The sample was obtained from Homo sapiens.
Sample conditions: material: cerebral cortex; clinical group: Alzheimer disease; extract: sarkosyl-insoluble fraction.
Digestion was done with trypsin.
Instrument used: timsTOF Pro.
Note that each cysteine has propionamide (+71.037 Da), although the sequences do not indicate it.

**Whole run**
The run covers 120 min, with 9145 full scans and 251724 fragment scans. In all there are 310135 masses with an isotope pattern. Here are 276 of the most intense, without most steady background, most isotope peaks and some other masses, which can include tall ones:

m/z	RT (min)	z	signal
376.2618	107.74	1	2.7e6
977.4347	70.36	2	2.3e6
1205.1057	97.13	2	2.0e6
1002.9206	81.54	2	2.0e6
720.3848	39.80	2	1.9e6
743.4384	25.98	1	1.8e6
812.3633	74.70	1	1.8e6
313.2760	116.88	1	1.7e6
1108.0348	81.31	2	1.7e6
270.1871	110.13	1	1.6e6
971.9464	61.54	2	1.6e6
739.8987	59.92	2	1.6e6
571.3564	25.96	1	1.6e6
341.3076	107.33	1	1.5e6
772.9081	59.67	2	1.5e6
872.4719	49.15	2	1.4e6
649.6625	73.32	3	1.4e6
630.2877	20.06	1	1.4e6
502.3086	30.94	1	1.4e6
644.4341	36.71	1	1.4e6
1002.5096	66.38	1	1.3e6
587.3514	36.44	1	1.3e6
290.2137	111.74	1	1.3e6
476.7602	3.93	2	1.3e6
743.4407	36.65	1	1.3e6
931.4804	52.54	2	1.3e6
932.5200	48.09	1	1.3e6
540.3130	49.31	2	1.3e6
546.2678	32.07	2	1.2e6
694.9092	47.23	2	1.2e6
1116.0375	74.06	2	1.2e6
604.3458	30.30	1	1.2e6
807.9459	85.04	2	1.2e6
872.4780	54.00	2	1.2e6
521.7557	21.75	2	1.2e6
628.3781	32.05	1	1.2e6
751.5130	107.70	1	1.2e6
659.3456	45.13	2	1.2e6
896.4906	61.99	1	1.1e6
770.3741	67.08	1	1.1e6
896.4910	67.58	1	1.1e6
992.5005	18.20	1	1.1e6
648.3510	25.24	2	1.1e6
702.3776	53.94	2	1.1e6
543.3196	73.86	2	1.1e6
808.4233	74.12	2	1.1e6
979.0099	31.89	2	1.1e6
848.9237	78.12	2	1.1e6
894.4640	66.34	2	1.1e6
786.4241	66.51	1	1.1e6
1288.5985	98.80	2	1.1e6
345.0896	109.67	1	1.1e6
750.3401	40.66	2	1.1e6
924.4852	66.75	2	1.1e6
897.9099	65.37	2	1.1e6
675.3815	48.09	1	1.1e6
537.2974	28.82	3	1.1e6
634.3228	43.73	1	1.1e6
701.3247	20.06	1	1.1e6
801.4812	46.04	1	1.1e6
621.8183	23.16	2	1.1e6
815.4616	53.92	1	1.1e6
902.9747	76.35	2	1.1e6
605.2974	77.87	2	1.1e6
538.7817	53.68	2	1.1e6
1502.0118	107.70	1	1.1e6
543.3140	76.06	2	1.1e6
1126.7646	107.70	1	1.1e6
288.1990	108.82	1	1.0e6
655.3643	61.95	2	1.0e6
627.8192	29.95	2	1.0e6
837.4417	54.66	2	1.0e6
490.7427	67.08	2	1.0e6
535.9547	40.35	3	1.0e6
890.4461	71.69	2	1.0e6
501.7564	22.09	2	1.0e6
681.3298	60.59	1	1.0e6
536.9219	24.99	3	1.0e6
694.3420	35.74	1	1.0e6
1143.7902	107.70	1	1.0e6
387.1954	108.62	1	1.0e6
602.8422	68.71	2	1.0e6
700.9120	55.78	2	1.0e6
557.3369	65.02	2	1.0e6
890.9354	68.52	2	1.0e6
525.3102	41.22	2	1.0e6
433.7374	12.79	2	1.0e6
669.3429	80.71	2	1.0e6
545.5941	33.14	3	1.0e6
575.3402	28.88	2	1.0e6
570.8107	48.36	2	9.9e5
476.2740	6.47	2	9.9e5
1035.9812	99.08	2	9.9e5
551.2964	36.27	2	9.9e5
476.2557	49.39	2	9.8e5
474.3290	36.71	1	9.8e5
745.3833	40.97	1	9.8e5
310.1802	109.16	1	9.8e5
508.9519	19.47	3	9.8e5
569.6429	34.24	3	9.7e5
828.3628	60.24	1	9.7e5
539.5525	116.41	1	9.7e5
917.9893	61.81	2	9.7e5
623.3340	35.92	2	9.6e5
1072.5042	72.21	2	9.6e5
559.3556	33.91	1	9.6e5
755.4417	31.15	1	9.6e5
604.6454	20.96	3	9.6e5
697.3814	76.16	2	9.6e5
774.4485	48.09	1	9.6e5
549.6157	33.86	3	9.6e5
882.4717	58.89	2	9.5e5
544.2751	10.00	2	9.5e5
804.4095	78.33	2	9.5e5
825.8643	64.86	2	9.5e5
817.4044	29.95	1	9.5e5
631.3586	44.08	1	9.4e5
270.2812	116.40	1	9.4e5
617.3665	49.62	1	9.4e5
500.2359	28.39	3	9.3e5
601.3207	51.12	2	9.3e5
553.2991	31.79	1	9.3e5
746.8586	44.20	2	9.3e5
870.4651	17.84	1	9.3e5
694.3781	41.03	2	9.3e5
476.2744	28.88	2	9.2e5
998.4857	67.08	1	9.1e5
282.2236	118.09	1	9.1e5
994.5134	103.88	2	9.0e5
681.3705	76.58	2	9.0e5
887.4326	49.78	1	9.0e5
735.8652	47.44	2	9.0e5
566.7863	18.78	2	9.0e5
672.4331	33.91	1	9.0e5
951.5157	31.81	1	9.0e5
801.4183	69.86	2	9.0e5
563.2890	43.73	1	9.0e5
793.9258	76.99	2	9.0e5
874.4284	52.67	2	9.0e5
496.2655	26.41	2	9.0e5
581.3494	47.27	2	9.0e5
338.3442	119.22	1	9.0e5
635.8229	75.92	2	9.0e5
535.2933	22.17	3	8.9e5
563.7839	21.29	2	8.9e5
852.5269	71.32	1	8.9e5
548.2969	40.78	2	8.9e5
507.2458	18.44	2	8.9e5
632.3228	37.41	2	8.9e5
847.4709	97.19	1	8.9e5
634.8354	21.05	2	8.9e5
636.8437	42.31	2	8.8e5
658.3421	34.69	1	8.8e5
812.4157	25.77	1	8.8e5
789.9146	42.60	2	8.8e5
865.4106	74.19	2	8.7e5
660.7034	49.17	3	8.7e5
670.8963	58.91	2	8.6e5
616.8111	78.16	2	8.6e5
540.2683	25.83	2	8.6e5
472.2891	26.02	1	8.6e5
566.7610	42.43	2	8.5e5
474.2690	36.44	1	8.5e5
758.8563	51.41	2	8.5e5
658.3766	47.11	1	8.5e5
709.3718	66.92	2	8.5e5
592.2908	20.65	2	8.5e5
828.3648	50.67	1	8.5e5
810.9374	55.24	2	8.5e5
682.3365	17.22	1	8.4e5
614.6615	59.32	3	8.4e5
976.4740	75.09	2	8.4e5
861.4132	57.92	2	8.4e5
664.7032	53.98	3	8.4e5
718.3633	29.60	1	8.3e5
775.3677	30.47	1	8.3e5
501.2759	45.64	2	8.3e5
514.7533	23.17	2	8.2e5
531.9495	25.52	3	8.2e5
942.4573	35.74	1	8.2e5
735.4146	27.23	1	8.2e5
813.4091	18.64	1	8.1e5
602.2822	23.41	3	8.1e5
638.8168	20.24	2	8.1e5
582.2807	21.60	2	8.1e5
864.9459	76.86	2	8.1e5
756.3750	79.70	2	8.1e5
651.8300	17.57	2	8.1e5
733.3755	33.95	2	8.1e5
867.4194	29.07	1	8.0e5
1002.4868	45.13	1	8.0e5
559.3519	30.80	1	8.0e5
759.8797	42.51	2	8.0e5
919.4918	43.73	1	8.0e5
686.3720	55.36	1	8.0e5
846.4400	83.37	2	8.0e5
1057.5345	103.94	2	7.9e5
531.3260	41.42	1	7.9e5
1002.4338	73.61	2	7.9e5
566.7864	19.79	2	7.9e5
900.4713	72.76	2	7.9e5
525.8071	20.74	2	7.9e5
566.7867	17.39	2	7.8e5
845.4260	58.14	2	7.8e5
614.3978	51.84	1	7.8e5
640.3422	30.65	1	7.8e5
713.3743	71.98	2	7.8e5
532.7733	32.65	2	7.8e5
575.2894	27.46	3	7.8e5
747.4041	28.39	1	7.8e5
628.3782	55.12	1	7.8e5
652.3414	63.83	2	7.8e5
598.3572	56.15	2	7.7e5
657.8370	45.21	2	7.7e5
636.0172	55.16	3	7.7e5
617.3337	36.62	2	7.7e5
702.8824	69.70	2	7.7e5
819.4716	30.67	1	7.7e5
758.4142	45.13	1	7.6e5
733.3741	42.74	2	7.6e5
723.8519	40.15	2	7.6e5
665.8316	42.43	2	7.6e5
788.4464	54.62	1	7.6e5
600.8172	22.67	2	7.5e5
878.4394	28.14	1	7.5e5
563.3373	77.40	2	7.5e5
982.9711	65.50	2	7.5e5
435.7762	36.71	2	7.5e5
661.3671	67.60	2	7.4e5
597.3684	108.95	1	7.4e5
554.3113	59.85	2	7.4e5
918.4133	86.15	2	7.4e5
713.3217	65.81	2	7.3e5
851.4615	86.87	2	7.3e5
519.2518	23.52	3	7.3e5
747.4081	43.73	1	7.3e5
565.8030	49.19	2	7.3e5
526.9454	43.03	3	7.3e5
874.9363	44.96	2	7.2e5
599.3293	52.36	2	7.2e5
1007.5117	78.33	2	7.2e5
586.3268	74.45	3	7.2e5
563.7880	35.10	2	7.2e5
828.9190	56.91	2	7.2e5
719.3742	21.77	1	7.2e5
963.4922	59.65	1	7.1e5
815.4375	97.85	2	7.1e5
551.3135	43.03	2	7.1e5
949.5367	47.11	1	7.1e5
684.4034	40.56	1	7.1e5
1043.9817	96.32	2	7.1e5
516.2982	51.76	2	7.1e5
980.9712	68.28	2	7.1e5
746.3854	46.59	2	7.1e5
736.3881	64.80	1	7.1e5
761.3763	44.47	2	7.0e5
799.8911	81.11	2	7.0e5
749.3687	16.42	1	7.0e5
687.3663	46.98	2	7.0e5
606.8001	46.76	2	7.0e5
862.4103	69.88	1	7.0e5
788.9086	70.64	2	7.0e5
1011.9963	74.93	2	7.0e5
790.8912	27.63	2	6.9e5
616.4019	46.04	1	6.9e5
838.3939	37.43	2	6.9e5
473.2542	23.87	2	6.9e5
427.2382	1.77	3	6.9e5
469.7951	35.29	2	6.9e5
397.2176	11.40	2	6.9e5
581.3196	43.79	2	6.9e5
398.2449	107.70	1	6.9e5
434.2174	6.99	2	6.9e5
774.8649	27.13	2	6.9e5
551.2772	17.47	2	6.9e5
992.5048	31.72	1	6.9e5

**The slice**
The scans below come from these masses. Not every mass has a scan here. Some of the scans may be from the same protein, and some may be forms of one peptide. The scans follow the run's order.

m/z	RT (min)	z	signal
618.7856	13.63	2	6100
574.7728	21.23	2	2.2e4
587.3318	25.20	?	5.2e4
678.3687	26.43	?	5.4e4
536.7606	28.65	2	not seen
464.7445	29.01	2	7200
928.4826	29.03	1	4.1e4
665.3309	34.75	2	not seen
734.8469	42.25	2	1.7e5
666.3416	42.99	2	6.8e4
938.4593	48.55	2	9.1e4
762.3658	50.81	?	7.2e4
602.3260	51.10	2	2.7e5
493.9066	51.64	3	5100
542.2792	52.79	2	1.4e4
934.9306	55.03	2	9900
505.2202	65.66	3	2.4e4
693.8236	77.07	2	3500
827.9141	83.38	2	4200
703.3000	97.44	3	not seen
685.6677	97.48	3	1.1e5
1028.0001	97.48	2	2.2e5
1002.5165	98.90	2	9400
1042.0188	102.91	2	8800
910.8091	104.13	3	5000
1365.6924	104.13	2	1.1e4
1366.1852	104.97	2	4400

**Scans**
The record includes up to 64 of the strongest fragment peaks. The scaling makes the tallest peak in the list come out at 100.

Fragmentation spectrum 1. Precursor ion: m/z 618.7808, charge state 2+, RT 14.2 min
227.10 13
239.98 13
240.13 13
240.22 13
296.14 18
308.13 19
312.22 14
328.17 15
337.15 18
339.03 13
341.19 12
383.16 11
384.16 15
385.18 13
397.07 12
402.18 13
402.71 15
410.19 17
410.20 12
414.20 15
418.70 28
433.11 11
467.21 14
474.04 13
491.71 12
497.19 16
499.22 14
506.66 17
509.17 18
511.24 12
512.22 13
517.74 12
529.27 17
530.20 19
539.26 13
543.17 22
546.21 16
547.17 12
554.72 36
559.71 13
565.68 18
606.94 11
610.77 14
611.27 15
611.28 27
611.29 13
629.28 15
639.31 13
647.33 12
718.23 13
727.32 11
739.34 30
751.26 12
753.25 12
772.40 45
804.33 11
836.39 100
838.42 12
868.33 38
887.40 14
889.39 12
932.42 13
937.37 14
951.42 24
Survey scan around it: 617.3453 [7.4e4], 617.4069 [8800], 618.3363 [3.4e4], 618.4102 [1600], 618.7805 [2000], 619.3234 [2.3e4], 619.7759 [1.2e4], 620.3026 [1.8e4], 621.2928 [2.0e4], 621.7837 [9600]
Annotation:
| m/z | ion |
|---|---|
| 611.28 | y5 |
| 739.34 | y6 |
| 836.39 | y7 |
| 418.70 | y7^2 |
| 951.42 | y8 |
| 727.32 | b7 |
| 772.40 | y7-CH4SO |
| 410.19 | y7-NH3^2 |
| 467.21 | y8-H2O^2 |
| 383.16 | b4-H2O |
Top candidate: EGVDPQTTSM[Oxidation]R
Est. probability: 99%

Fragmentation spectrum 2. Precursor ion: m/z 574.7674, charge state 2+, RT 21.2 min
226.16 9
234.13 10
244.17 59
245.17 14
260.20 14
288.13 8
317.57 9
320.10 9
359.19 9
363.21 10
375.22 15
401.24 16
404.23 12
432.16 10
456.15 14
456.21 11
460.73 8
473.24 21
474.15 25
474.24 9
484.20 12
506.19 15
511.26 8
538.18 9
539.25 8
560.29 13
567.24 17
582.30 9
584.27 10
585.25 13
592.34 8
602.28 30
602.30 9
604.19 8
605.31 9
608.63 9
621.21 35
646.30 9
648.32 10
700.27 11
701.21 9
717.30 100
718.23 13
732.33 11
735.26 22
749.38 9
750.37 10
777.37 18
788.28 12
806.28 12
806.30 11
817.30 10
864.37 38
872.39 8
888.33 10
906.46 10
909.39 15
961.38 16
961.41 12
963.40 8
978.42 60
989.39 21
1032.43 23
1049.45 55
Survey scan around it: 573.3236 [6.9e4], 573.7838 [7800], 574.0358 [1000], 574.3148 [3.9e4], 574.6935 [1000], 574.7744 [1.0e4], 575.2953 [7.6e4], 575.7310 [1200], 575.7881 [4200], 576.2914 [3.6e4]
Annotation:
| m/z | ion |
|---|---|
| 244.17 | y2 |
| 359.19 | y3 |
| 473.24 | y4 |
| 602.28 | y5 |
| 717.30 | y6 |
| 864.37 | y7 |
| 978.42 | y8 |
| 1049.45 | y9 |
| 226.16 | y2-H2O |
| 456.21 | y4-NH3 |
| 584.27 | y5-H2O |
| 585.25 | y5-NH3 |
| 700.27 | y6-NH3 |
| 961.38 | y8-NH3 |
| 1032.43 | y9-NH3 |
| 888.33 | b8-NH3 |
| 474.15 | int DEND |
Top candidate: VANFDENDPK
Est. probability: 99%

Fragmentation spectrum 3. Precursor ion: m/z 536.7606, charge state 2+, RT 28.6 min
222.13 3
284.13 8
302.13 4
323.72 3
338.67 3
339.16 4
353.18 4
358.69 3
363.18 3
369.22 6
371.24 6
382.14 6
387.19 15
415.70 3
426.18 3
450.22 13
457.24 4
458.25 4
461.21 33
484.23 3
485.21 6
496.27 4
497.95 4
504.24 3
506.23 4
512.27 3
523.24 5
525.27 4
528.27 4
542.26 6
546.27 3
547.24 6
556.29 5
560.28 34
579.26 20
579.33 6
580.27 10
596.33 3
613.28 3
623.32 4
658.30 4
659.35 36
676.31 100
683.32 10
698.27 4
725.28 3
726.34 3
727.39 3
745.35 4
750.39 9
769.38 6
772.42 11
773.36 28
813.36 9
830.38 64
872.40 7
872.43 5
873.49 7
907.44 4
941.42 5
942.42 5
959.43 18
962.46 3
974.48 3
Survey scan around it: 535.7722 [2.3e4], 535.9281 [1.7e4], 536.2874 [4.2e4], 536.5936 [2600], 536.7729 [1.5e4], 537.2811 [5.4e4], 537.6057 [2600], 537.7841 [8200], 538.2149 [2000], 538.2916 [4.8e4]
Annotation:
| m/z | ion |
|---|---|
| 363.18 | y3 |
| 450.22 | y4 |
| 579.26 | y5 |
| 676.31 | y6 |
| 773.36 | y7 |
| 387.19 | y7^2 |
| 830.38 | y8 |
| 415.70 | y8^2 |
| 959.43 | y9 |
| 658.30 | y6-H2O |
| 813.36 | y8-NH3 |
| 941.42 | y9-H2O |
| 284.13 | int EGP |
| 942.42 | y9-H2O M+1 |
Top candidate: LEGPPESMGR
Est. probability: 99%

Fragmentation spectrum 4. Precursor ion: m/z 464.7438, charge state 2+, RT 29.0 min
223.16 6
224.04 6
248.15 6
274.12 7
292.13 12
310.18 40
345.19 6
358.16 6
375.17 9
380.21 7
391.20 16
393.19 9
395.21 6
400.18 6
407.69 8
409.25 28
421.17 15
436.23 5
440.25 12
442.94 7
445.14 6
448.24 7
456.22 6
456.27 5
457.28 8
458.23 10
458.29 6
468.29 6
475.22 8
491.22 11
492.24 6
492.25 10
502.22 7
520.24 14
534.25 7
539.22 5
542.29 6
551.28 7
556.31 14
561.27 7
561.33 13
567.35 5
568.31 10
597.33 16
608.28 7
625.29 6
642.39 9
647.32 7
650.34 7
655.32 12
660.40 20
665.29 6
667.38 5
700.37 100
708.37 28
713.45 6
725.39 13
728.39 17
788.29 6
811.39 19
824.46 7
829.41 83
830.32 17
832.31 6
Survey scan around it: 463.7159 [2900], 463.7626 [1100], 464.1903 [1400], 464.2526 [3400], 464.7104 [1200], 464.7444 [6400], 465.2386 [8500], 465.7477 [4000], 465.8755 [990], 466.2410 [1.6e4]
Annotation:
| m/z | ion |
|---|---|
| 310.18 | y2 |
| 409.25 | y3 |
| 556.31 | y4 |
| 700.37 | y6 |
| 829.41 | y7 |
| 520.24 | b5 |
| 811.39 | y7-H2O |
| 502.22 | b5-H2O |
| 456.22 | p-NH3^2 |
| 274.12 | int GSF-H2O |
| 292.13 | int GSF |
| 391.20 | int GSFV |
| 421.17 | int EGSF |
Top candidate: VEGSFVYK
Est. probability: 98%

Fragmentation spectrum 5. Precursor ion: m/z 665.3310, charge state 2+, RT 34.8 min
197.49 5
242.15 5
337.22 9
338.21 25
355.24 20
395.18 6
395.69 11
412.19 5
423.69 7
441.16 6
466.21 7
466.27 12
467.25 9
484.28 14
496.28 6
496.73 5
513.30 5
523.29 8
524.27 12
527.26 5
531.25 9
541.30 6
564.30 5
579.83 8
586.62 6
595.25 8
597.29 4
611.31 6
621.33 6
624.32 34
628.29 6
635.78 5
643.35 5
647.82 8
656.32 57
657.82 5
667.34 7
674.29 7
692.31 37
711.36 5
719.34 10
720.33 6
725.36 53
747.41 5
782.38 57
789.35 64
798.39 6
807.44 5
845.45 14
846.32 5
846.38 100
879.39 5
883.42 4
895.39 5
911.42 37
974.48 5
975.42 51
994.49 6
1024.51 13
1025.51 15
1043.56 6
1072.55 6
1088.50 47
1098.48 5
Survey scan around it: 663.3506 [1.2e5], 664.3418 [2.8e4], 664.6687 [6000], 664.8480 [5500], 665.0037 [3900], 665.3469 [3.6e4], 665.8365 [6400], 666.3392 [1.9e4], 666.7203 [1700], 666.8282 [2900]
Annotation:
| m/z | ion |
|---|---|
| 466.21 | y4 |
| 595.25 | y5 |
| 692.31 | y6 |
| 789.35 | y7 |
| 395.18 | y7^2 |
| 846.38 | y8 |
| 423.69 | y8^2 |
| 975.42 | y9 |
| 1088.50 | y10 |
| 242.15 | b2 |
| 355.24 | b3 |
| 484.28 | b4 |
| 541.30 | b5 |
| 531.25 | y5-CH4SO |
| 674.29 | y6-H2O |
| 725.36 | y7-CH4SO |
| 782.38 | y8-CH4SO |
| 911.42 | y9-CH4SO |
| 1024.51 | y10-CH4SO |
| 337.22 | b3-H2O |
| 338.21 | b3-NH3 |
| 466.27 | b4-H2O |
| 467.25 | b4-NH3 |
| 523.29 | b5-H2O |
| 524.27 | b5-NH3 |
| 621.33 | b6-NH3 |
| 513.30 | a5 |
| 656.32 | p-H2O^2 |
| 1025.51 | y10-CH4SO M+1 |
Top candidate: QLLEGPPESM[Oxidation]GR
Est. probability: 99%

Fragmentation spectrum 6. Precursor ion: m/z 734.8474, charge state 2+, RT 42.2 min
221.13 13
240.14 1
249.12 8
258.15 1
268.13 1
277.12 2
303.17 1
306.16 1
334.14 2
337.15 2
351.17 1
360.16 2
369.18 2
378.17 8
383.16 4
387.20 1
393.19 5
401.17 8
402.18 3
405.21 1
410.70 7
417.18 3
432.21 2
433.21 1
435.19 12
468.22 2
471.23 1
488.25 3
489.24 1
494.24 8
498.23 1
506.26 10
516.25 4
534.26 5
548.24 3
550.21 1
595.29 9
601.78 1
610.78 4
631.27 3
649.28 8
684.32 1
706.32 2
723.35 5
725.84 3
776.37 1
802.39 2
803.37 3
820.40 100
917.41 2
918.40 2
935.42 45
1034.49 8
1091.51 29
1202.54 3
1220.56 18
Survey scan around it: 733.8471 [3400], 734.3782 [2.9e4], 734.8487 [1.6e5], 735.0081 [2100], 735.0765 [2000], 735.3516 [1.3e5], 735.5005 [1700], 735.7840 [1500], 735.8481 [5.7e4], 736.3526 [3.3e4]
Annotation:
| m/z | ion |
|---|---|
| 306.16 | y2 |
| 393.19 | y3 |
| 494.24 | y4 |
| 595.29 | y5 |
| 723.35 | y6 |
| 820.40 | y7 |
| 410.70 | y7^2 |
| 935.42 | y8 |
| 468.22 | y8^2 |
| 1034.49 | y9 |
| 1091.51 | y10 |
| 1220.56 | y11 |
| 610.78 | y11^2 |
| 684.32 | y12^2 |
| 249.12 | b2 |
| 378.17 | b3 |
| 435.19 | b4 |
| 534.26 | b5 |
| 649.28 | b6 |
| 706.32 | y6-NH3 |
| 802.39 | y7-H2O |
| 803.37 | y7-NH3 |
| 917.41 | y8-H2O |
| 918.40 | y8-NH3 |
| 1202.54 | y11-H2O |
| 601.78 | y11-H2O^2 |
| 360.16 | b3-H2O |
| 417.18 | b4-H2O |
| 516.25 | b5-H2O |
| 631.27 | b6-H2O |
| 221.13 | a2 |
| 506.26 | a5 |
| 725.84 | p-H2O^2 |
| 277.12 | int FE |
| 334.14 | int FEG |
| 401.17 | int EGVD |
| 433.21 | int FEGV |
Top candidate: TFEGVDPQTTSMR
Est. probability: 99%

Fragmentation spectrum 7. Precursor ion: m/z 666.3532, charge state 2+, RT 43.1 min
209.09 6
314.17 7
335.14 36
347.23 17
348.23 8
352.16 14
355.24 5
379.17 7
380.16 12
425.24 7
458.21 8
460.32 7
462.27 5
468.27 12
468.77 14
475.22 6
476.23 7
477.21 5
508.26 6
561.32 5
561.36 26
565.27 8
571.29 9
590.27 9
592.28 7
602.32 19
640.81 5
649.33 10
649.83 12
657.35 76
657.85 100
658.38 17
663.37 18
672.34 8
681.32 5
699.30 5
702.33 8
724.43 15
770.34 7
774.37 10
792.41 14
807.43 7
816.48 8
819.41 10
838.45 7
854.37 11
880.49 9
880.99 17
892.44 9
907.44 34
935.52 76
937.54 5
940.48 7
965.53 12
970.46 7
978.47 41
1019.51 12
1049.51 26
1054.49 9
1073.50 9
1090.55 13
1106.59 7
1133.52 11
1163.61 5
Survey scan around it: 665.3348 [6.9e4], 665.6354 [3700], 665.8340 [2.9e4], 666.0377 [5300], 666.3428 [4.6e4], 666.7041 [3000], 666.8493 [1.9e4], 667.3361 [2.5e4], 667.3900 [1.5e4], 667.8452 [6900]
Annotation:
| m/z | ion |
|---|---|
| 347.23 | y3 |
| 460.32 | y4 |
| 561.36 | y5 |
| 724.43 | y6 |
| 935.52 | y8 |
| 468.27 | y8^2 |
| 1106.59 | y10 |
| 602.32 | y11^2 |
| 209.09 | b2-NH3 |
| 379.17 | b4-H2O |
| 380.16 | b4-NH3 |
| 476.23 | b5-H2O |
| 477.21 | b5-NH3 |
| 590.27 | b6-H2O |
| 1054.49 | b10-H2O |
| 657.35 | p-H2O^2 |
| 657.85 | p-NH3^2 |
| 468.77 | y8^2 M+1 |
Top candidate: QPGNPNYTLSLK
Est. probability: 99%

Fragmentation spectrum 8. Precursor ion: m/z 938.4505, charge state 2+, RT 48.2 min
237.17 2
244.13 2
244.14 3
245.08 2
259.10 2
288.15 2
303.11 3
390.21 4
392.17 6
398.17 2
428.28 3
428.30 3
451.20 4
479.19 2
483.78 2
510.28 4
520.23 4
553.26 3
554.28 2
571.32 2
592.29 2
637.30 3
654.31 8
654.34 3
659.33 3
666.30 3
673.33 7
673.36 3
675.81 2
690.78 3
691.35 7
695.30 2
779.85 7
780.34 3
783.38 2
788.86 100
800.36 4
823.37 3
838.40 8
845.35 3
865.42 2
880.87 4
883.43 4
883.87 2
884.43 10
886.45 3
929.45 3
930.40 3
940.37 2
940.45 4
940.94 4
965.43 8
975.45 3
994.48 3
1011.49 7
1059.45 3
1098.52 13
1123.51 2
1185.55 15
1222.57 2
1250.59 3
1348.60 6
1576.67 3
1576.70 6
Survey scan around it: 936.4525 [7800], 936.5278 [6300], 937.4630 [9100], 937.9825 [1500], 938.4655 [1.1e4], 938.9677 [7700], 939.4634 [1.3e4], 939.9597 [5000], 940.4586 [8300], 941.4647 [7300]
Annotation:
| m/z | ion |
|---|---|
| 390.21 | y4 |
| 553.26 | y5 |
| 654.31 | y6 |
| 883.43 | y8 |
| 1011.49 | y9 |
| 1098.52 | y10 |
| 1185.55 | y11 |
| 1348.60 | y12 |
| 1576.70 | y14 |
| 788.86 | y14^2 |
| 838.40 | y15^2 |
| 691.35 | b6 |
| 865.42 | b8 |
| 1222.57 | b11 |
| 244.14 | y2-H2O |
| 637.30 | y6-NH3 |
| 994.48 | y9-NH3 |
| 666.30 | y12-NH3^2 |
| 779.85 | y14-H2O^2 |
| 780.34 | y14-NH3^2 |
| 510.28 | b5-H2O |
| 673.33 | b6-H2O |
| 975.45 | b9-H2O |
| 929.45 | p-H2O^2 |
| 392.17 | int PMY |
| 479.19 | int PMYS |
Top candidate: VTVPMYSSQTQTYGASR
Est. probability: 99%

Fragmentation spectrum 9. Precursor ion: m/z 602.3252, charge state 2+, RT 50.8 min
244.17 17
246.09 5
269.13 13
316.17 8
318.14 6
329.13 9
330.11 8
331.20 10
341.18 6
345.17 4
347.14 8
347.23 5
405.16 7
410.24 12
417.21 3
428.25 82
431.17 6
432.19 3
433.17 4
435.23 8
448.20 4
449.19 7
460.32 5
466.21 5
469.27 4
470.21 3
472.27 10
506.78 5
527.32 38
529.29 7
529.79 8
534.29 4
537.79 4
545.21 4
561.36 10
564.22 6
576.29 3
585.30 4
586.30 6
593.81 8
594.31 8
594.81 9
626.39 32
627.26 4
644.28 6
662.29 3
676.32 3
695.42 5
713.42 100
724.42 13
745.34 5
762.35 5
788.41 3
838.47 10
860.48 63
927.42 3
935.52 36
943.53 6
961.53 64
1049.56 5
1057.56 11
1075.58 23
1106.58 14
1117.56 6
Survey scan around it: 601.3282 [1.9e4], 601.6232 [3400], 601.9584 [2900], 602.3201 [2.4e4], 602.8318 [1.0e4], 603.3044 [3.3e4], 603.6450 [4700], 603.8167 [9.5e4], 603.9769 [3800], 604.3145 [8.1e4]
Compared with scan 7, this peptide measures about 128.06 Da lighter. Recurring here: scan 7's y3, y4, y5, y6, y8 and y10.
Annotation:
| m/z | ion |
|---|---|
| 347.23 | y3 |
| 460.32 | y4 |
| 561.36 | y5 |
| 724.42 | y6 |
| 838.47 | y7 |
| 935.52 | y8 |
| 1049.56 | y9 |
| 1106.58 | y10 |
| 269.13 | b3 |
| 927.42 | b9-NH3 |
| 593.81 | p-NH3^2 |
| 594.31 | p-NH3^2 M+1 |
| 594.81 | p-NH3^2 M+2 |
Top candidate: PGNPNYTLSLK
Est. probability: 99%

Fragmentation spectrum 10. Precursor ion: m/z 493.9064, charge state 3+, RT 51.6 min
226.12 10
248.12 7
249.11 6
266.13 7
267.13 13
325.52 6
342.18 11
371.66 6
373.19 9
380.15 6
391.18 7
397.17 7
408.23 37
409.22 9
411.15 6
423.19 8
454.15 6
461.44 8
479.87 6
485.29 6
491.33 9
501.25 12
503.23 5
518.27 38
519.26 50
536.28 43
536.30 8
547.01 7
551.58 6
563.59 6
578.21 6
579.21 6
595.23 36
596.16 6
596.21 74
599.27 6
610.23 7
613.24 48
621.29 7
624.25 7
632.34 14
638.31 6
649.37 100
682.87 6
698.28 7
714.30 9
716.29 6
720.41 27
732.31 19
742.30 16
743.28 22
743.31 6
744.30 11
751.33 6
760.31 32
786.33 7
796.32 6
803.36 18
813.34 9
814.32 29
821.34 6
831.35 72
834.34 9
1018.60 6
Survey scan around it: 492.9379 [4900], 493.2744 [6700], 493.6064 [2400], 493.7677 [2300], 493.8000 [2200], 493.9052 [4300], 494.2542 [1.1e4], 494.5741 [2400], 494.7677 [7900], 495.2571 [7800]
Annotation:
| m/z | ion |
|---|---|
| 408.23 | y3 |
| 536.28 | y4 |
| 649.37 | y5 |
| 720.41 | y6 |
| 266.13 | b2 |
| 397.17 | b3 |
| 613.24 | b5 |
| 760.31 | b6 |
| 831.35 | b7 |
| 518.27 | y4-H2O |
| 519.26 | y4-NH3 |
| 632.34 | y5-NH3 |
| 595.23 | b5-H2O |
| 596.21 | b5-NH3 |
| 742.30 | b6-H2O |
| 743.28 | b6-NH3 |
| 371.66 | b6-H2O^2 |
| 813.34 | b7-H2O |
| 814.32 | b7-NH3 |
| 732.31 | a6 |
Top candidate: QHMTDFAIQFNK
Est. probability: 99%

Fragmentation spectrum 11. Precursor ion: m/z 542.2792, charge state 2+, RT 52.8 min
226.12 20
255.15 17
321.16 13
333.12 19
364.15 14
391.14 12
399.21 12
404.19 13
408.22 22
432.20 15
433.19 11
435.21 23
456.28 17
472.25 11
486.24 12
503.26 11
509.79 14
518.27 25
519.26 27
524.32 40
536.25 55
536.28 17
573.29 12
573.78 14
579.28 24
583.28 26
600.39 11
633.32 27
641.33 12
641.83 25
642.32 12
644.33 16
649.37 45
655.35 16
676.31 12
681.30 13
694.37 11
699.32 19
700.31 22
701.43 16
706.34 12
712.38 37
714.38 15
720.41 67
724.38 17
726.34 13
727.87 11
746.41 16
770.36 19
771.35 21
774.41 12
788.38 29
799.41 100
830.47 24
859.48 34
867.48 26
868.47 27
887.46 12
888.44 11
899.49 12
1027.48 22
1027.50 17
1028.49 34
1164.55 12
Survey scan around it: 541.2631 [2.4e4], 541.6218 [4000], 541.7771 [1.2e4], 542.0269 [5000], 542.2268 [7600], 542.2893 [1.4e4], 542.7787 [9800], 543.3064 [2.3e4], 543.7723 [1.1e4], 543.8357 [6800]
Relative to scan 10, the neutral mass is about 396.15 Da lighter. Recurring here: that scan's y3, y4, y5 and y6. Shifted by that mass: that scan's b6 to 364.15 (b3 here).
Annotation:
| m/z | ion |
|---|---|
| 408.22 | y3 |
| 536.28 | y4 |
| 649.37 | y5 |
| 720.41 | y6 |
| 867.48 | y7 |
| 364.15 | b3 |
| 518.27 | y4-H2O |
| 519.26 | y4-NH3 |
Top candidate: TDFAIQFNK
Est. probability: 99%

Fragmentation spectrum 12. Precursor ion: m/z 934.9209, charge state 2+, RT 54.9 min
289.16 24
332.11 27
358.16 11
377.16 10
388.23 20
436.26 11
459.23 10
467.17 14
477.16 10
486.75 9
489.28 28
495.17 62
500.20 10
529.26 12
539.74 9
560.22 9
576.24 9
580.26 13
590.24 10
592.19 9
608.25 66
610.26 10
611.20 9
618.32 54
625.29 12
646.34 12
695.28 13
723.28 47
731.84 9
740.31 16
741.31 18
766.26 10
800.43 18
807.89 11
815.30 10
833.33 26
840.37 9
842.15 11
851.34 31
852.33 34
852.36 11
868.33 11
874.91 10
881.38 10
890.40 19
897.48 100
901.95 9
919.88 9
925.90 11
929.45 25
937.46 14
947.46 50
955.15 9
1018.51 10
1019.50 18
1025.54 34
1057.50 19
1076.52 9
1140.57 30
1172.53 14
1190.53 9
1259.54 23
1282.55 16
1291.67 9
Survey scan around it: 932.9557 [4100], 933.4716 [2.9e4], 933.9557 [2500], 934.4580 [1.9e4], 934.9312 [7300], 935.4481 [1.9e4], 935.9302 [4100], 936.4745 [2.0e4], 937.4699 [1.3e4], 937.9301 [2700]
Annotation:
| m/z | ion |
|---|---|
| 289.16 | y2 |
| 388.23 | y3 |
| 489.28 | y4 |
| 618.32 | y5 |
| 1018.51 | y8 |
| 332.11 | b3 |
| 495.17 | b4 |
| 608.25 | b5 |
| 723.28 | b6 |
| 851.34 | b7 |
| 477.16 | b4-H2O |
| 590.24 | b5-H2O |
| 833.33 | b7-H2O |
| 467.17 | a4 |
| 580.26 | a5 |
Top candidate: TDDYLDQP[Oxidation]CLETVNR
Est. probability: 75%

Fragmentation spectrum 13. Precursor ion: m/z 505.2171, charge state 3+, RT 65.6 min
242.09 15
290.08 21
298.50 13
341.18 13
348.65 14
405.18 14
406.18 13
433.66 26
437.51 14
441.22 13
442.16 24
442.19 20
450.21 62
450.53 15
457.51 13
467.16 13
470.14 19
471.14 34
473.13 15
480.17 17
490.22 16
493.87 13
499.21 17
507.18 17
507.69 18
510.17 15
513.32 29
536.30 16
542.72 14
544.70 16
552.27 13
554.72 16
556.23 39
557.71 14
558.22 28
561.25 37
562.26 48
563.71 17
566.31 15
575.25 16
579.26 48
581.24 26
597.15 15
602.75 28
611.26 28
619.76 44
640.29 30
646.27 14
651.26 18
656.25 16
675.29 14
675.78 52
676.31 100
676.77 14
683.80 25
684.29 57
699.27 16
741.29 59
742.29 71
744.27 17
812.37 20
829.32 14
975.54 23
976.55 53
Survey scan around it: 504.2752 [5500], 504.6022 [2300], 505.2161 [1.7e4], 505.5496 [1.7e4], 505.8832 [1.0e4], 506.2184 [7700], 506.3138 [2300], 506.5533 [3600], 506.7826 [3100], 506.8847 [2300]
Compared with scan 3, this peptide measures about 441.12 Da heavier. Recurring here: that scan's y4, y5 and y6.
Annotation:
| m/z | ion |
|---|---|
| 450.21 | y4 |
| 579.26 | y5 |
| 676.31 | y6 |
| 619.76 | y11^2 |
| 683.80 | y12^2 |
| 741.29 | b6 |
| 561.25 | y5-H2O |
| 812.37 | y8-H2O |
| 499.21 | p-H2O^3 |
Top candidate: FQLLEGPPESMGR with an iron(III) ion in place of three protons (+52.911 Da); the site is not settled
Est. probability: 90%

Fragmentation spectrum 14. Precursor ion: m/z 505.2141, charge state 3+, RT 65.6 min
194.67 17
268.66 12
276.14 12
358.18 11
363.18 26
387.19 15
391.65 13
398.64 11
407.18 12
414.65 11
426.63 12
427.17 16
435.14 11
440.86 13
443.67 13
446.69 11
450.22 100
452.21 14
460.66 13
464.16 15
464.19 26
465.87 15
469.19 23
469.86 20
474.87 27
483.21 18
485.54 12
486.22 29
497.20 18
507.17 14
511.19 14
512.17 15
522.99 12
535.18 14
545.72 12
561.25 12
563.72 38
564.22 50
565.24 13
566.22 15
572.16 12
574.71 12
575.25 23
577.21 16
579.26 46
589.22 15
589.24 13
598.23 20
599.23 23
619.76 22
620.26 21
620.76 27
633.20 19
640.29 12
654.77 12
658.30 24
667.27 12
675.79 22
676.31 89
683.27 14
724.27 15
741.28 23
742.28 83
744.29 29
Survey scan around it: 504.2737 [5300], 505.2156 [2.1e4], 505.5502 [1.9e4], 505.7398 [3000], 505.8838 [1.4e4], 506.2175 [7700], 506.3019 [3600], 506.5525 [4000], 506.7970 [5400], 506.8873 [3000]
The same precursor as scan 13 and at about the same time. Shared peaks include scan 13's b6, y4, y5, y6 and y11^2.
Annotation:
| m/z | ion |
|---|---|
| 363.18 | y3 |
| 450.22 | y4 |
| 579.26 | y5 |
| 676.31 | y6 |
| 387.19 | y7^2 |
| 619.76 | y11^2 |
| 276.14 | b2 |
| 741.28 | b6 |
| 561.25 | y5-H2O |
| 658.30 | y6-H2O |
| 407.18 | y8-NH3^2 |
| 724.27 | b6-NH3 |
Top candidate: FQLLEGPPESMGR, carrying an iron(III) ion in place of three protons (+52.911 Da) at an undetermined site
Est. probability: 90%

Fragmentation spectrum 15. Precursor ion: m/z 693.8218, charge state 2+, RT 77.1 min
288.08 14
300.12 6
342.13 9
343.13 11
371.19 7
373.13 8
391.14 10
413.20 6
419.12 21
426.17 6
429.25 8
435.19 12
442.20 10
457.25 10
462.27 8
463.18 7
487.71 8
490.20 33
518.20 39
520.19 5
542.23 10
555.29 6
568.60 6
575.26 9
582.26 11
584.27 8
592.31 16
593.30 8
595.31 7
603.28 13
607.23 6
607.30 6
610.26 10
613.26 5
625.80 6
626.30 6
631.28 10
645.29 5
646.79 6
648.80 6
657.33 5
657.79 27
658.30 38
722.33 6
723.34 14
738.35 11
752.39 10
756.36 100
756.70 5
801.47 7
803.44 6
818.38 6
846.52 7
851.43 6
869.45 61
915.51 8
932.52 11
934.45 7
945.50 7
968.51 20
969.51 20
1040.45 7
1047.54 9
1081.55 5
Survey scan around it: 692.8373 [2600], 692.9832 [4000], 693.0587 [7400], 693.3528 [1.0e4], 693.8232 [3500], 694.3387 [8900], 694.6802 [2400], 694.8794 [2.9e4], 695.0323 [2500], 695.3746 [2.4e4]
Annotation:
| m/z | ion |
|---|---|
| 457.25 | y3 |
| 756.36 | y6 |
| 869.45 | y7 |
| 968.51 | y8 |
| 288.08 | b3 |
| 419.12 | b4 |
| 518.20 | b5 |
| 631.28 | b6 |
| 738.35 | y6-H2O |
| 851.43 | y7-H2O |
| 1081.55 | y9-H2O |
| 613.26 | b6-H2O |
| 490.20 | a5 |
| 603.28 | a6 |
| 463.18 | int PSDY |
| 610.26 | int PSDYF |
| 969.51 | y8 M+1 |
Top candidate: N[Deamidated]GDMVIPSDYFK
Est. probability: 80%

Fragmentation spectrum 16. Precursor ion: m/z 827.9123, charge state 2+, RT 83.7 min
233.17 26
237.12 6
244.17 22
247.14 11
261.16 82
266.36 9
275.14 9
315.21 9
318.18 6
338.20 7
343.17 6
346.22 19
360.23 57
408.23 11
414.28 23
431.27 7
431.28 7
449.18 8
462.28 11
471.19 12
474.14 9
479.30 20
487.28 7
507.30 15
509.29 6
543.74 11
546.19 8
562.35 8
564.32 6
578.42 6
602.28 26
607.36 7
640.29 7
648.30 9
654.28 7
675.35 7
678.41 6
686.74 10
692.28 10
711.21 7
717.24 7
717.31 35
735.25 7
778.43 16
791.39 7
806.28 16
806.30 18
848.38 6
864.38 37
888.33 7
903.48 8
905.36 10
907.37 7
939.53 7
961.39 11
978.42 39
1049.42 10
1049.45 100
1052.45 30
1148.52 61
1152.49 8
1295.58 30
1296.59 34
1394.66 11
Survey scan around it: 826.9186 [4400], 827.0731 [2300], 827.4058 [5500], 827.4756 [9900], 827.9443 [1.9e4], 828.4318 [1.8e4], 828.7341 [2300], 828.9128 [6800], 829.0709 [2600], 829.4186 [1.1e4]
Compared with scan 2, this peptide measures about 506.29 Da heavier. The peaks in common include that scan's y2, y5, y6, y7, y8 and y9.
Annotation:
| m/z | ion |
|---|---|
| 244.17 | y2 |
| 602.28 | y5 |
| 717.31 | y6 |
| 864.38 | y7 |
| 978.42 | y8 |
| 1049.45 | y9 |
| 1148.52 | y10 |
| 1295.58 | y11 |
| 648.30 | y11^2 |
| 1394.66 | y12 |
| 261.16 | b2 |
| 360.23 | b3 |
| 507.30 | b4 |
| 961.39 | y8-NH3 |
| 233.17 | a2 |
| 318.18 | int FVA |
| 346.22 | int VFV |
| 1296.59 | y11 M+1 |
Top candidate: FLVFVANFDENDPK
Est. probability: 99%

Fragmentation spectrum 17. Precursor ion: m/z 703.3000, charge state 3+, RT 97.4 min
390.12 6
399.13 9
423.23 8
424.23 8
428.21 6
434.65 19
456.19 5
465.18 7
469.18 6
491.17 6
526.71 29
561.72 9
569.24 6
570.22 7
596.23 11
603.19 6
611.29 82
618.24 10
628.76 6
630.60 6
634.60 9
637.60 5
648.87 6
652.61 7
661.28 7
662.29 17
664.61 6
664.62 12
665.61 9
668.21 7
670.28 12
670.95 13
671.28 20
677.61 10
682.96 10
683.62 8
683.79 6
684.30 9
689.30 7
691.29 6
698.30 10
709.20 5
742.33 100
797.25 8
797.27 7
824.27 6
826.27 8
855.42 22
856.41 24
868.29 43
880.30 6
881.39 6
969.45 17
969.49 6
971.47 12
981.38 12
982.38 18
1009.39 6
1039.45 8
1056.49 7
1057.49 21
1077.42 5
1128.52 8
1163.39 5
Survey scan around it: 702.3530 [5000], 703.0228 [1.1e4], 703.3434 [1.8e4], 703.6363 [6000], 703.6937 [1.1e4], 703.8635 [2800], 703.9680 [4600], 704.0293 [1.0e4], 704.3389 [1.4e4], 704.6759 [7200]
Annotation:
| m/z | ion |
|---|---|
| 611.29 | y5 |
| 742.33 | y6 |
| 855.42 | y7 |
| 428.21 | y7^2 |
| 969.45 | y8 |
| 1056.49 | y9 |
| 670.28 | y18^3 |
| 668.21 | b6 |
| 797.25 | b7 |
| 868.29 | b8 |
| 981.38 | b9 |
| 1039.45 | y9-NH3 |
| 465.18 | int GMFE |
Top candidate: VPSTETEALASNLMGMFEK with an iron(III) ion in place of three protons (+52.911 Da) (unlocalised)
Est. probability: 90%

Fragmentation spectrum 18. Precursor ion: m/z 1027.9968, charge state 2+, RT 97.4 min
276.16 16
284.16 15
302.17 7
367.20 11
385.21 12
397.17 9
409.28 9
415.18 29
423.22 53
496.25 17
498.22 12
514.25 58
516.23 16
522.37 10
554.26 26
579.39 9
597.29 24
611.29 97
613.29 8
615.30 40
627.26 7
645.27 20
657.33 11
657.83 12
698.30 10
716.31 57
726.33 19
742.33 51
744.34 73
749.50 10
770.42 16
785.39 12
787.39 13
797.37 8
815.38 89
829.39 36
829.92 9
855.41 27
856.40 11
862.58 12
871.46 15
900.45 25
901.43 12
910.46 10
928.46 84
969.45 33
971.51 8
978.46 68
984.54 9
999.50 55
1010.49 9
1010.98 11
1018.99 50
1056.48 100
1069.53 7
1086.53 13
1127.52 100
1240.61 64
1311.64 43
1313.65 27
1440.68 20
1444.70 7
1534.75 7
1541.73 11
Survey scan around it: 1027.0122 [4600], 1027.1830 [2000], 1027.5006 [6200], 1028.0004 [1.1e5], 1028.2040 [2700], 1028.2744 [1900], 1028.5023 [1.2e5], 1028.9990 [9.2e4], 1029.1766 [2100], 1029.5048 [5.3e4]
Compared with scan 17, this peptide measures about 52.90 Da lighter. The peaks in common include that scan's y5, y6, y7, y8 and y9. Moved by the same mass: scan 17's b6 to 615.30, b7 to 744.34, b8 to 815.38, b9 to 928.46.
Annotation:
| m/z | ion |
|---|---|
| 276.16 | y2 |
| 423.22 | y3 |
| 554.26 | y4 |
| 611.29 | y5 |
| 742.33 | y6 |
| 855.41 | y7 |
| 969.45 | y8 |
| 1056.48 | y9 |
| 1127.52 | y10 |
| 1240.61 | y11 |
| 1311.64 | y12 |
| 1440.68 | y13 |
| 1541.73 | y14 |
| 978.46 | y18^2 |
| 284.16 | b3 |
| 385.21 | b4 |
| 514.25 | b5 |
| 615.30 | b6 |
| 744.34 | b7 |
| 815.38 | b8 |
| 928.46 | b9 |
| 999.50 | b10 |
| 1086.53 | b11 |
| 1313.65 | b13 |
| 1444.70 | b14 |
| 367.20 | b4-H2O |
| 496.25 | b5-H2O |
| 597.29 | b6-H2O |
| 726.33 | b7-H2O |
| 797.37 | b8-H2O |
| 910.46 | b9-H2O |
| 787.39 | a8 |
| 971.51 | a10 |
| 1018.99 | p-H2O^2 |
| 415.18 | int PSTE |
| 516.23 | int PSTET |
| 645.27 | int PSTETE |
Top candidate: VPSTETEALASNLMGMFEK
Est. probability: 99%
Apparently also in the isolation window: LPVVIGGLLDVDCSEDVIK, 2+, precursor 1028.06. Ions: b4 409.28, b5 522.37, b8 749.50, b9 862.58

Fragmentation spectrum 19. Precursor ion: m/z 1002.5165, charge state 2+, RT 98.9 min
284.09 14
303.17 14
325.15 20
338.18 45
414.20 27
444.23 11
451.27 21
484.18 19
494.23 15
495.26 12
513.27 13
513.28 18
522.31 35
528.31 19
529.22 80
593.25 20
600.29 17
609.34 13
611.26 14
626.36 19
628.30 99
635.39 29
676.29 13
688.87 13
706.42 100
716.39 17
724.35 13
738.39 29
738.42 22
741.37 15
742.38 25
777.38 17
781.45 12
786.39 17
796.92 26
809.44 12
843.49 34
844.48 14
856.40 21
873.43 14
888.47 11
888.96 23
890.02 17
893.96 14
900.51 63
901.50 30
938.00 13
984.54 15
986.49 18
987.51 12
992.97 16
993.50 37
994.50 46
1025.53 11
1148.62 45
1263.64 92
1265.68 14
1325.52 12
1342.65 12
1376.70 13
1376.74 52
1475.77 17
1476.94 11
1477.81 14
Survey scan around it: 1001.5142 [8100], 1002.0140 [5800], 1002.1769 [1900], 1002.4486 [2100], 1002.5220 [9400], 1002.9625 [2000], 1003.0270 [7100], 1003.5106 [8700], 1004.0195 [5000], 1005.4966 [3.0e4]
Annotation:
| m/z | ion |
|---|---|
| 338.18 | y2 |
| 451.27 | y3 |
| 522.31 | y4 |
| 635.39 | y5 |
| 706.42 | y6 |
| 843.49 | y7 |
| 900.51 | y8 |
| 1148.62 | y10 |
| 1263.64 | y11 |
| 1376.74 | y12 |
| 688.87 | y12^2 |
| 1475.77 | y13 |
| 738.39 | y13^2 |
| 888.47 | y16^2 |
| 414.20 | b4 |
| 529.22 | b5 |
| 628.30 | b6 |
| 741.37 | b7 |
| 856.40 | b8 |
| 777.38 | b15^2 |
| 984.54 | y9-NH3 |
| 611.26 | b6-NH3 |
| 724.35 | b7-NH3 |
| 993.50 | p-H2O^2 |
Top candidate: DLGQDVIDFTGHALALYR
Est. probability: 99%

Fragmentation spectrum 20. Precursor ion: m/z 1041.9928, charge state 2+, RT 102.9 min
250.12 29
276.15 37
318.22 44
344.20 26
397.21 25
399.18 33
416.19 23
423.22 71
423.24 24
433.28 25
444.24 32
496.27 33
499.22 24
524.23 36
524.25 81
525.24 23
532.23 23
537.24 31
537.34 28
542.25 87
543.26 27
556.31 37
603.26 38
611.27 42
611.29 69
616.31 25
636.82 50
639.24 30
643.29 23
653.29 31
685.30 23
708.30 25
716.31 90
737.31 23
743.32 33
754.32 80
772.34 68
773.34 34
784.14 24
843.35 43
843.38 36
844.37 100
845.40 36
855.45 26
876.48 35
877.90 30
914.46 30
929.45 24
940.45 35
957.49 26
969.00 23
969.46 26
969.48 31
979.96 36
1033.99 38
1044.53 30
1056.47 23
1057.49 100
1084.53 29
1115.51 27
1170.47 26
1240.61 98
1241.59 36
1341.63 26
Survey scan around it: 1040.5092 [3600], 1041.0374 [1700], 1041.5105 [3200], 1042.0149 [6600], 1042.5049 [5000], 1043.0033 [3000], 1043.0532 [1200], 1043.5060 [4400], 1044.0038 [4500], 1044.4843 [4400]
Against scan 18, the neutral mass is about 27.99 Da heavier. Recurring here: that scan's y2, y3, y5, y8, y9 and y11. Shifted by that mass: that scan's b5 to 542.25, b6 to 643.29, b7 to 772.34, b8 to 843.38, b13 to 1341.63.
Annotation:
| m/z | ion |
|---|---|
| 276.15 | y2 |
| 423.22 | y3 |
| 611.29 | y5 |
| 969.46 | y8 |
| 1056.47 | y9 |
| 1240.61 | y11 |
| 542.25 | b5 |
| 643.29 | b6 |
| 772.34 | b7 |
| 843.38 | b8 |
| 1341.63 | b13 |
| 537.24 | y4-NH3 |
| 877.90 | y16-NH3^2 |
| 524.23 | b5-H2O |
| 754.32 | b7-H2O |
Top candidate: [Formyl]-VPSTETEALASNLMGMFEK
Est. probability: 90%

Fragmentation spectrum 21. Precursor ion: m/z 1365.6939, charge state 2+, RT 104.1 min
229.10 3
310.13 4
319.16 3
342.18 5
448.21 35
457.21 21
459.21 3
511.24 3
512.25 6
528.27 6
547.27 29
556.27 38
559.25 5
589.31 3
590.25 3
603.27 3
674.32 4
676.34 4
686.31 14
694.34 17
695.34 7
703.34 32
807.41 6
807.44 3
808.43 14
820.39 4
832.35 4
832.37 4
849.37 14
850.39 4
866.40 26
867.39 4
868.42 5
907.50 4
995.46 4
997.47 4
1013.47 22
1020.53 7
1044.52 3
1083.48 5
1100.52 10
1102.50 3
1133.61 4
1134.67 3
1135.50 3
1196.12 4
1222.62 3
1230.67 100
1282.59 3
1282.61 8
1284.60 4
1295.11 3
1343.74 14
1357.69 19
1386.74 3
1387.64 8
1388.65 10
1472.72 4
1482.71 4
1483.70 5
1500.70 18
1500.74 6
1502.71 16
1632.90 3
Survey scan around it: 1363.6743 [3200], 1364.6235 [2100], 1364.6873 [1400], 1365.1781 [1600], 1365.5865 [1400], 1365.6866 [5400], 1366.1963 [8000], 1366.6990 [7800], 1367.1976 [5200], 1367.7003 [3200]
Annotation:
| m/z | ion |
|---|---|
| 319.16 | y3 |
| 448.21 | y4 |
| 547.27 | y5 |
| 694.34 | y6 |
| 807.41 | y7 |
| 1020.53 | y9 |
| 1133.61 | y10 |
| 1230.67 | y11 |
| 1343.74 | y12 |
| 342.18 | b3 |
| 457.21 | b4 |
| 556.27 | b5 |
| 703.34 | b6 |
| 866.40 | b7 |
| 1013.47 | b8 |
| 1100.52 | b9 |
| 1387.64 | b11 |
| 1500.70 | b12 |
| 676.34 | y6-H2O |
| 807.44 | y14-NH3^2 |
| 686.31 | b6-NH3 |
| 849.37 | b7-NH3 |
| 995.46 | b8-H2O |
| 1083.48 | b9-NH3 |
| 1482.71 | b12-H2O |
| 1483.70 | b12-NH3 |
| 528.27 | a5 |
| 1472.72 | a12 |
| 1388.65 | b11 M+1 |
Top candidate: NNIDVFYFSCLIPLNVLFVEDGK
Est. probability: 99%

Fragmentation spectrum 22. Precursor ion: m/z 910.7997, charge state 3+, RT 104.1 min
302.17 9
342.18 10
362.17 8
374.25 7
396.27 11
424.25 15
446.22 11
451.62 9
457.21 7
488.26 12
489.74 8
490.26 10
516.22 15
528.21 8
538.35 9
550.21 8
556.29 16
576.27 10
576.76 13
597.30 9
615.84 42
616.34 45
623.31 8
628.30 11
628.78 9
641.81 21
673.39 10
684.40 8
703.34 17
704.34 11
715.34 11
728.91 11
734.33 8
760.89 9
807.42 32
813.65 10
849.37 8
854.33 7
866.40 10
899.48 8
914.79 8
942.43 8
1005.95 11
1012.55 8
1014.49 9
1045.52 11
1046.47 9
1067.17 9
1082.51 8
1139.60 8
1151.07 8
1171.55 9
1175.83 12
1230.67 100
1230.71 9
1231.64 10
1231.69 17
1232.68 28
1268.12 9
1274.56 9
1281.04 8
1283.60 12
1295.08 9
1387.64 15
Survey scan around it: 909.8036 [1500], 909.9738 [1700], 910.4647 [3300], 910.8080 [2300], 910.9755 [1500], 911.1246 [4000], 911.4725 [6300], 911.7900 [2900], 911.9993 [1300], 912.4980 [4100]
The same neutral mass as scan 21, in a different charge state and at about the same time. The peaks in common include that scan's b3, b4, b6, b7, b11, y7 and y11.
Annotation:
| m/z | ion |
|---|---|
| 807.42 | y7 |
| 1230.67 | y11 |
| 615.84 | y11^2 |
| 342.18 | b3 |
| 457.21 | b4 |
| 703.34 | b6 |
| 866.40 | b7 |
| 1274.56 | b10 |
| 1387.64 | b11 |
| 849.37 | b7-NH3 |
| 1082.51 | b9-H2O |
| 362.17 | int DVF |
| 616.34 | y11^2 M+1 |
Top candidate: NNIDVFYFSCLIPLNVLFVEDGK
Est. probability: 90%

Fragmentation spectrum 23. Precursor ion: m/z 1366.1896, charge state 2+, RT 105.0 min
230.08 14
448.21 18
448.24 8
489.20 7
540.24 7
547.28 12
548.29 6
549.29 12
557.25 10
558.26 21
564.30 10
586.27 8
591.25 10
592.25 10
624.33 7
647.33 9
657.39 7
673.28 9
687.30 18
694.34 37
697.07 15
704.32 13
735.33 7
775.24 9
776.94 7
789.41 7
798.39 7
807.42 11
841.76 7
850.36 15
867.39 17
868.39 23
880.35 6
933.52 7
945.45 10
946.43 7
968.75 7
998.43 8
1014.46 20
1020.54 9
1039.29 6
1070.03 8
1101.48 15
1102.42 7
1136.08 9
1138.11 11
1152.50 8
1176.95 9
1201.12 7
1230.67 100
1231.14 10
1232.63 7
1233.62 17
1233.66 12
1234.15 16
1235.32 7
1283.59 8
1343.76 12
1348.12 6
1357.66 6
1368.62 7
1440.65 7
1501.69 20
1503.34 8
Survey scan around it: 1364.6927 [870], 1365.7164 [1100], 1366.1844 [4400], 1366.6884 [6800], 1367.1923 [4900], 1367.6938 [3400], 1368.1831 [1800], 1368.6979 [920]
Against scan 22, this peptide measures about 0.99 Da heavier. Recurring here: that scan's y7 and y11. Moved by the same mass: that scan's b6 to 704.32, b7 to 867.39.
Annotation:
| m/z | ion |
|---|---|
| 448.21 | y4 |
| 547.28 | y5 |
| 694.34 | y6 |
| 807.42 | y7 |
| 1020.54 | y9 |
| 1230.67 | y11 |
| 1343.76 | y12 |
| 230.08 | b2 |
| 557.25 | b5 |
| 704.32 | b6 |
| 867.39 | b7 |
| 1014.46 | b8 |
| 1101.48 | b9 |
| 1501.69 | b12 |
| 789.41 | y7-H2O |
| 687.30 | b6-NH3 |
| 850.36 | b7-NH3 |
| 1357.66 | p-NH3^2 |
Top candidate: NN[Deamidated]IDVFYFSCLIPLNVLFVEDGK
Est. probability: 70%
Alternative assignments: N[Deamidated]NIDVFYFSCLIPLNVLFVEDGK, probability 25%
The peaks do not settle the modification site.

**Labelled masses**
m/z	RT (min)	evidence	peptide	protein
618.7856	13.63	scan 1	EGVDPQTTSM[Oxidation]R	GDI1
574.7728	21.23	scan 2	VANFDENDPK	GDI1
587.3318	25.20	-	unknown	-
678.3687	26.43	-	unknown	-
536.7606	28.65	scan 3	LEGPPESMGR	GDI1
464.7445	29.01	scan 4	VEGSFVYK	GDI1
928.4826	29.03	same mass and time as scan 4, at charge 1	VEGSFVYK	GDI1
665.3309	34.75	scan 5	QLLEGPPESM[Oxidation]GR	GDI1
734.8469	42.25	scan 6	TFEGVDPQTTSMR	GDI1
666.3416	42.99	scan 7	QPGNPNYTLSLK	AP2B1
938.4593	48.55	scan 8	VTVPMYSSQTQTYGASR	KCNQ2
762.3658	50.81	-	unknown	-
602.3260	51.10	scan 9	PGNPNYTLSLK	AP2B1
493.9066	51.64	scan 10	QHMTDFAIQFNK	AP2B1
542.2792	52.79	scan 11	TDFAIQFNK	AP2B1
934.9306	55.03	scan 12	TDDYLDQP[Oxidation]CLETVNR (uncertain)	GDI1, if the peptide is right
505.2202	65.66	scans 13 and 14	FQLLEGPPESMGR with an iron(III) ion in place of three protons (+52.911 Da); the site is not settled	GDI1
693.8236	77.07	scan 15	N[Deamidated]GDMVIPSDYFK (uncertain)	NEO1, if the peptide is right
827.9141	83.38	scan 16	FLVFVANFDENDPK	GDI1
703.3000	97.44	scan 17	VPSTETEALASNLMGMFEK with an iron(III) ion in place of three protons (+52.911 Da) (unlocalised)	GDI1
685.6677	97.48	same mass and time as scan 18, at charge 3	VPSTETEALASNLMGMFEK	GDI1
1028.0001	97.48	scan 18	VPSTETEALASNLMGMFEK	GDI1
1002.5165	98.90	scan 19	DLGQDVIDFTGHALALYR	GDI1 (or a close relative)
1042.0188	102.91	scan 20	[Formyl]-VPSTETEALASNLMGMFEK	GDI1
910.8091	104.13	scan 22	NNIDVFYFSCLIPLNVLFVEDGK	AP2B1
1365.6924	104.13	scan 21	NNIDVFYFSCLIPLNVLFVEDGK	AP2B1
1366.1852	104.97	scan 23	NN[Deamidated]IDVFYFSCLIPLNVLFVEDGK (site uncertain)	AP2B1

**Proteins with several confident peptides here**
- Scans 1, 2, 3, 4, 5, 6, 13, 14, 16, 17, 18, 19 and 20: 10 peptides of Rab GDP dissociation inhibitor alpha (GDI1, P31150). These scans cover residues 56-68, 105-112, 119-137, 143-169 and 176-193 of its 447 residues. 1 of the peptides could also come from a close relative. Scan 12 may belong here too.
- Scans 7, 9, 10, 11, 21, 22 and 23: 5 peptides of AP-2 complex subunit beta (AP2B1, P63010). These scans cover residues 748-759, 809-831 and 906-917 of its 937 residues.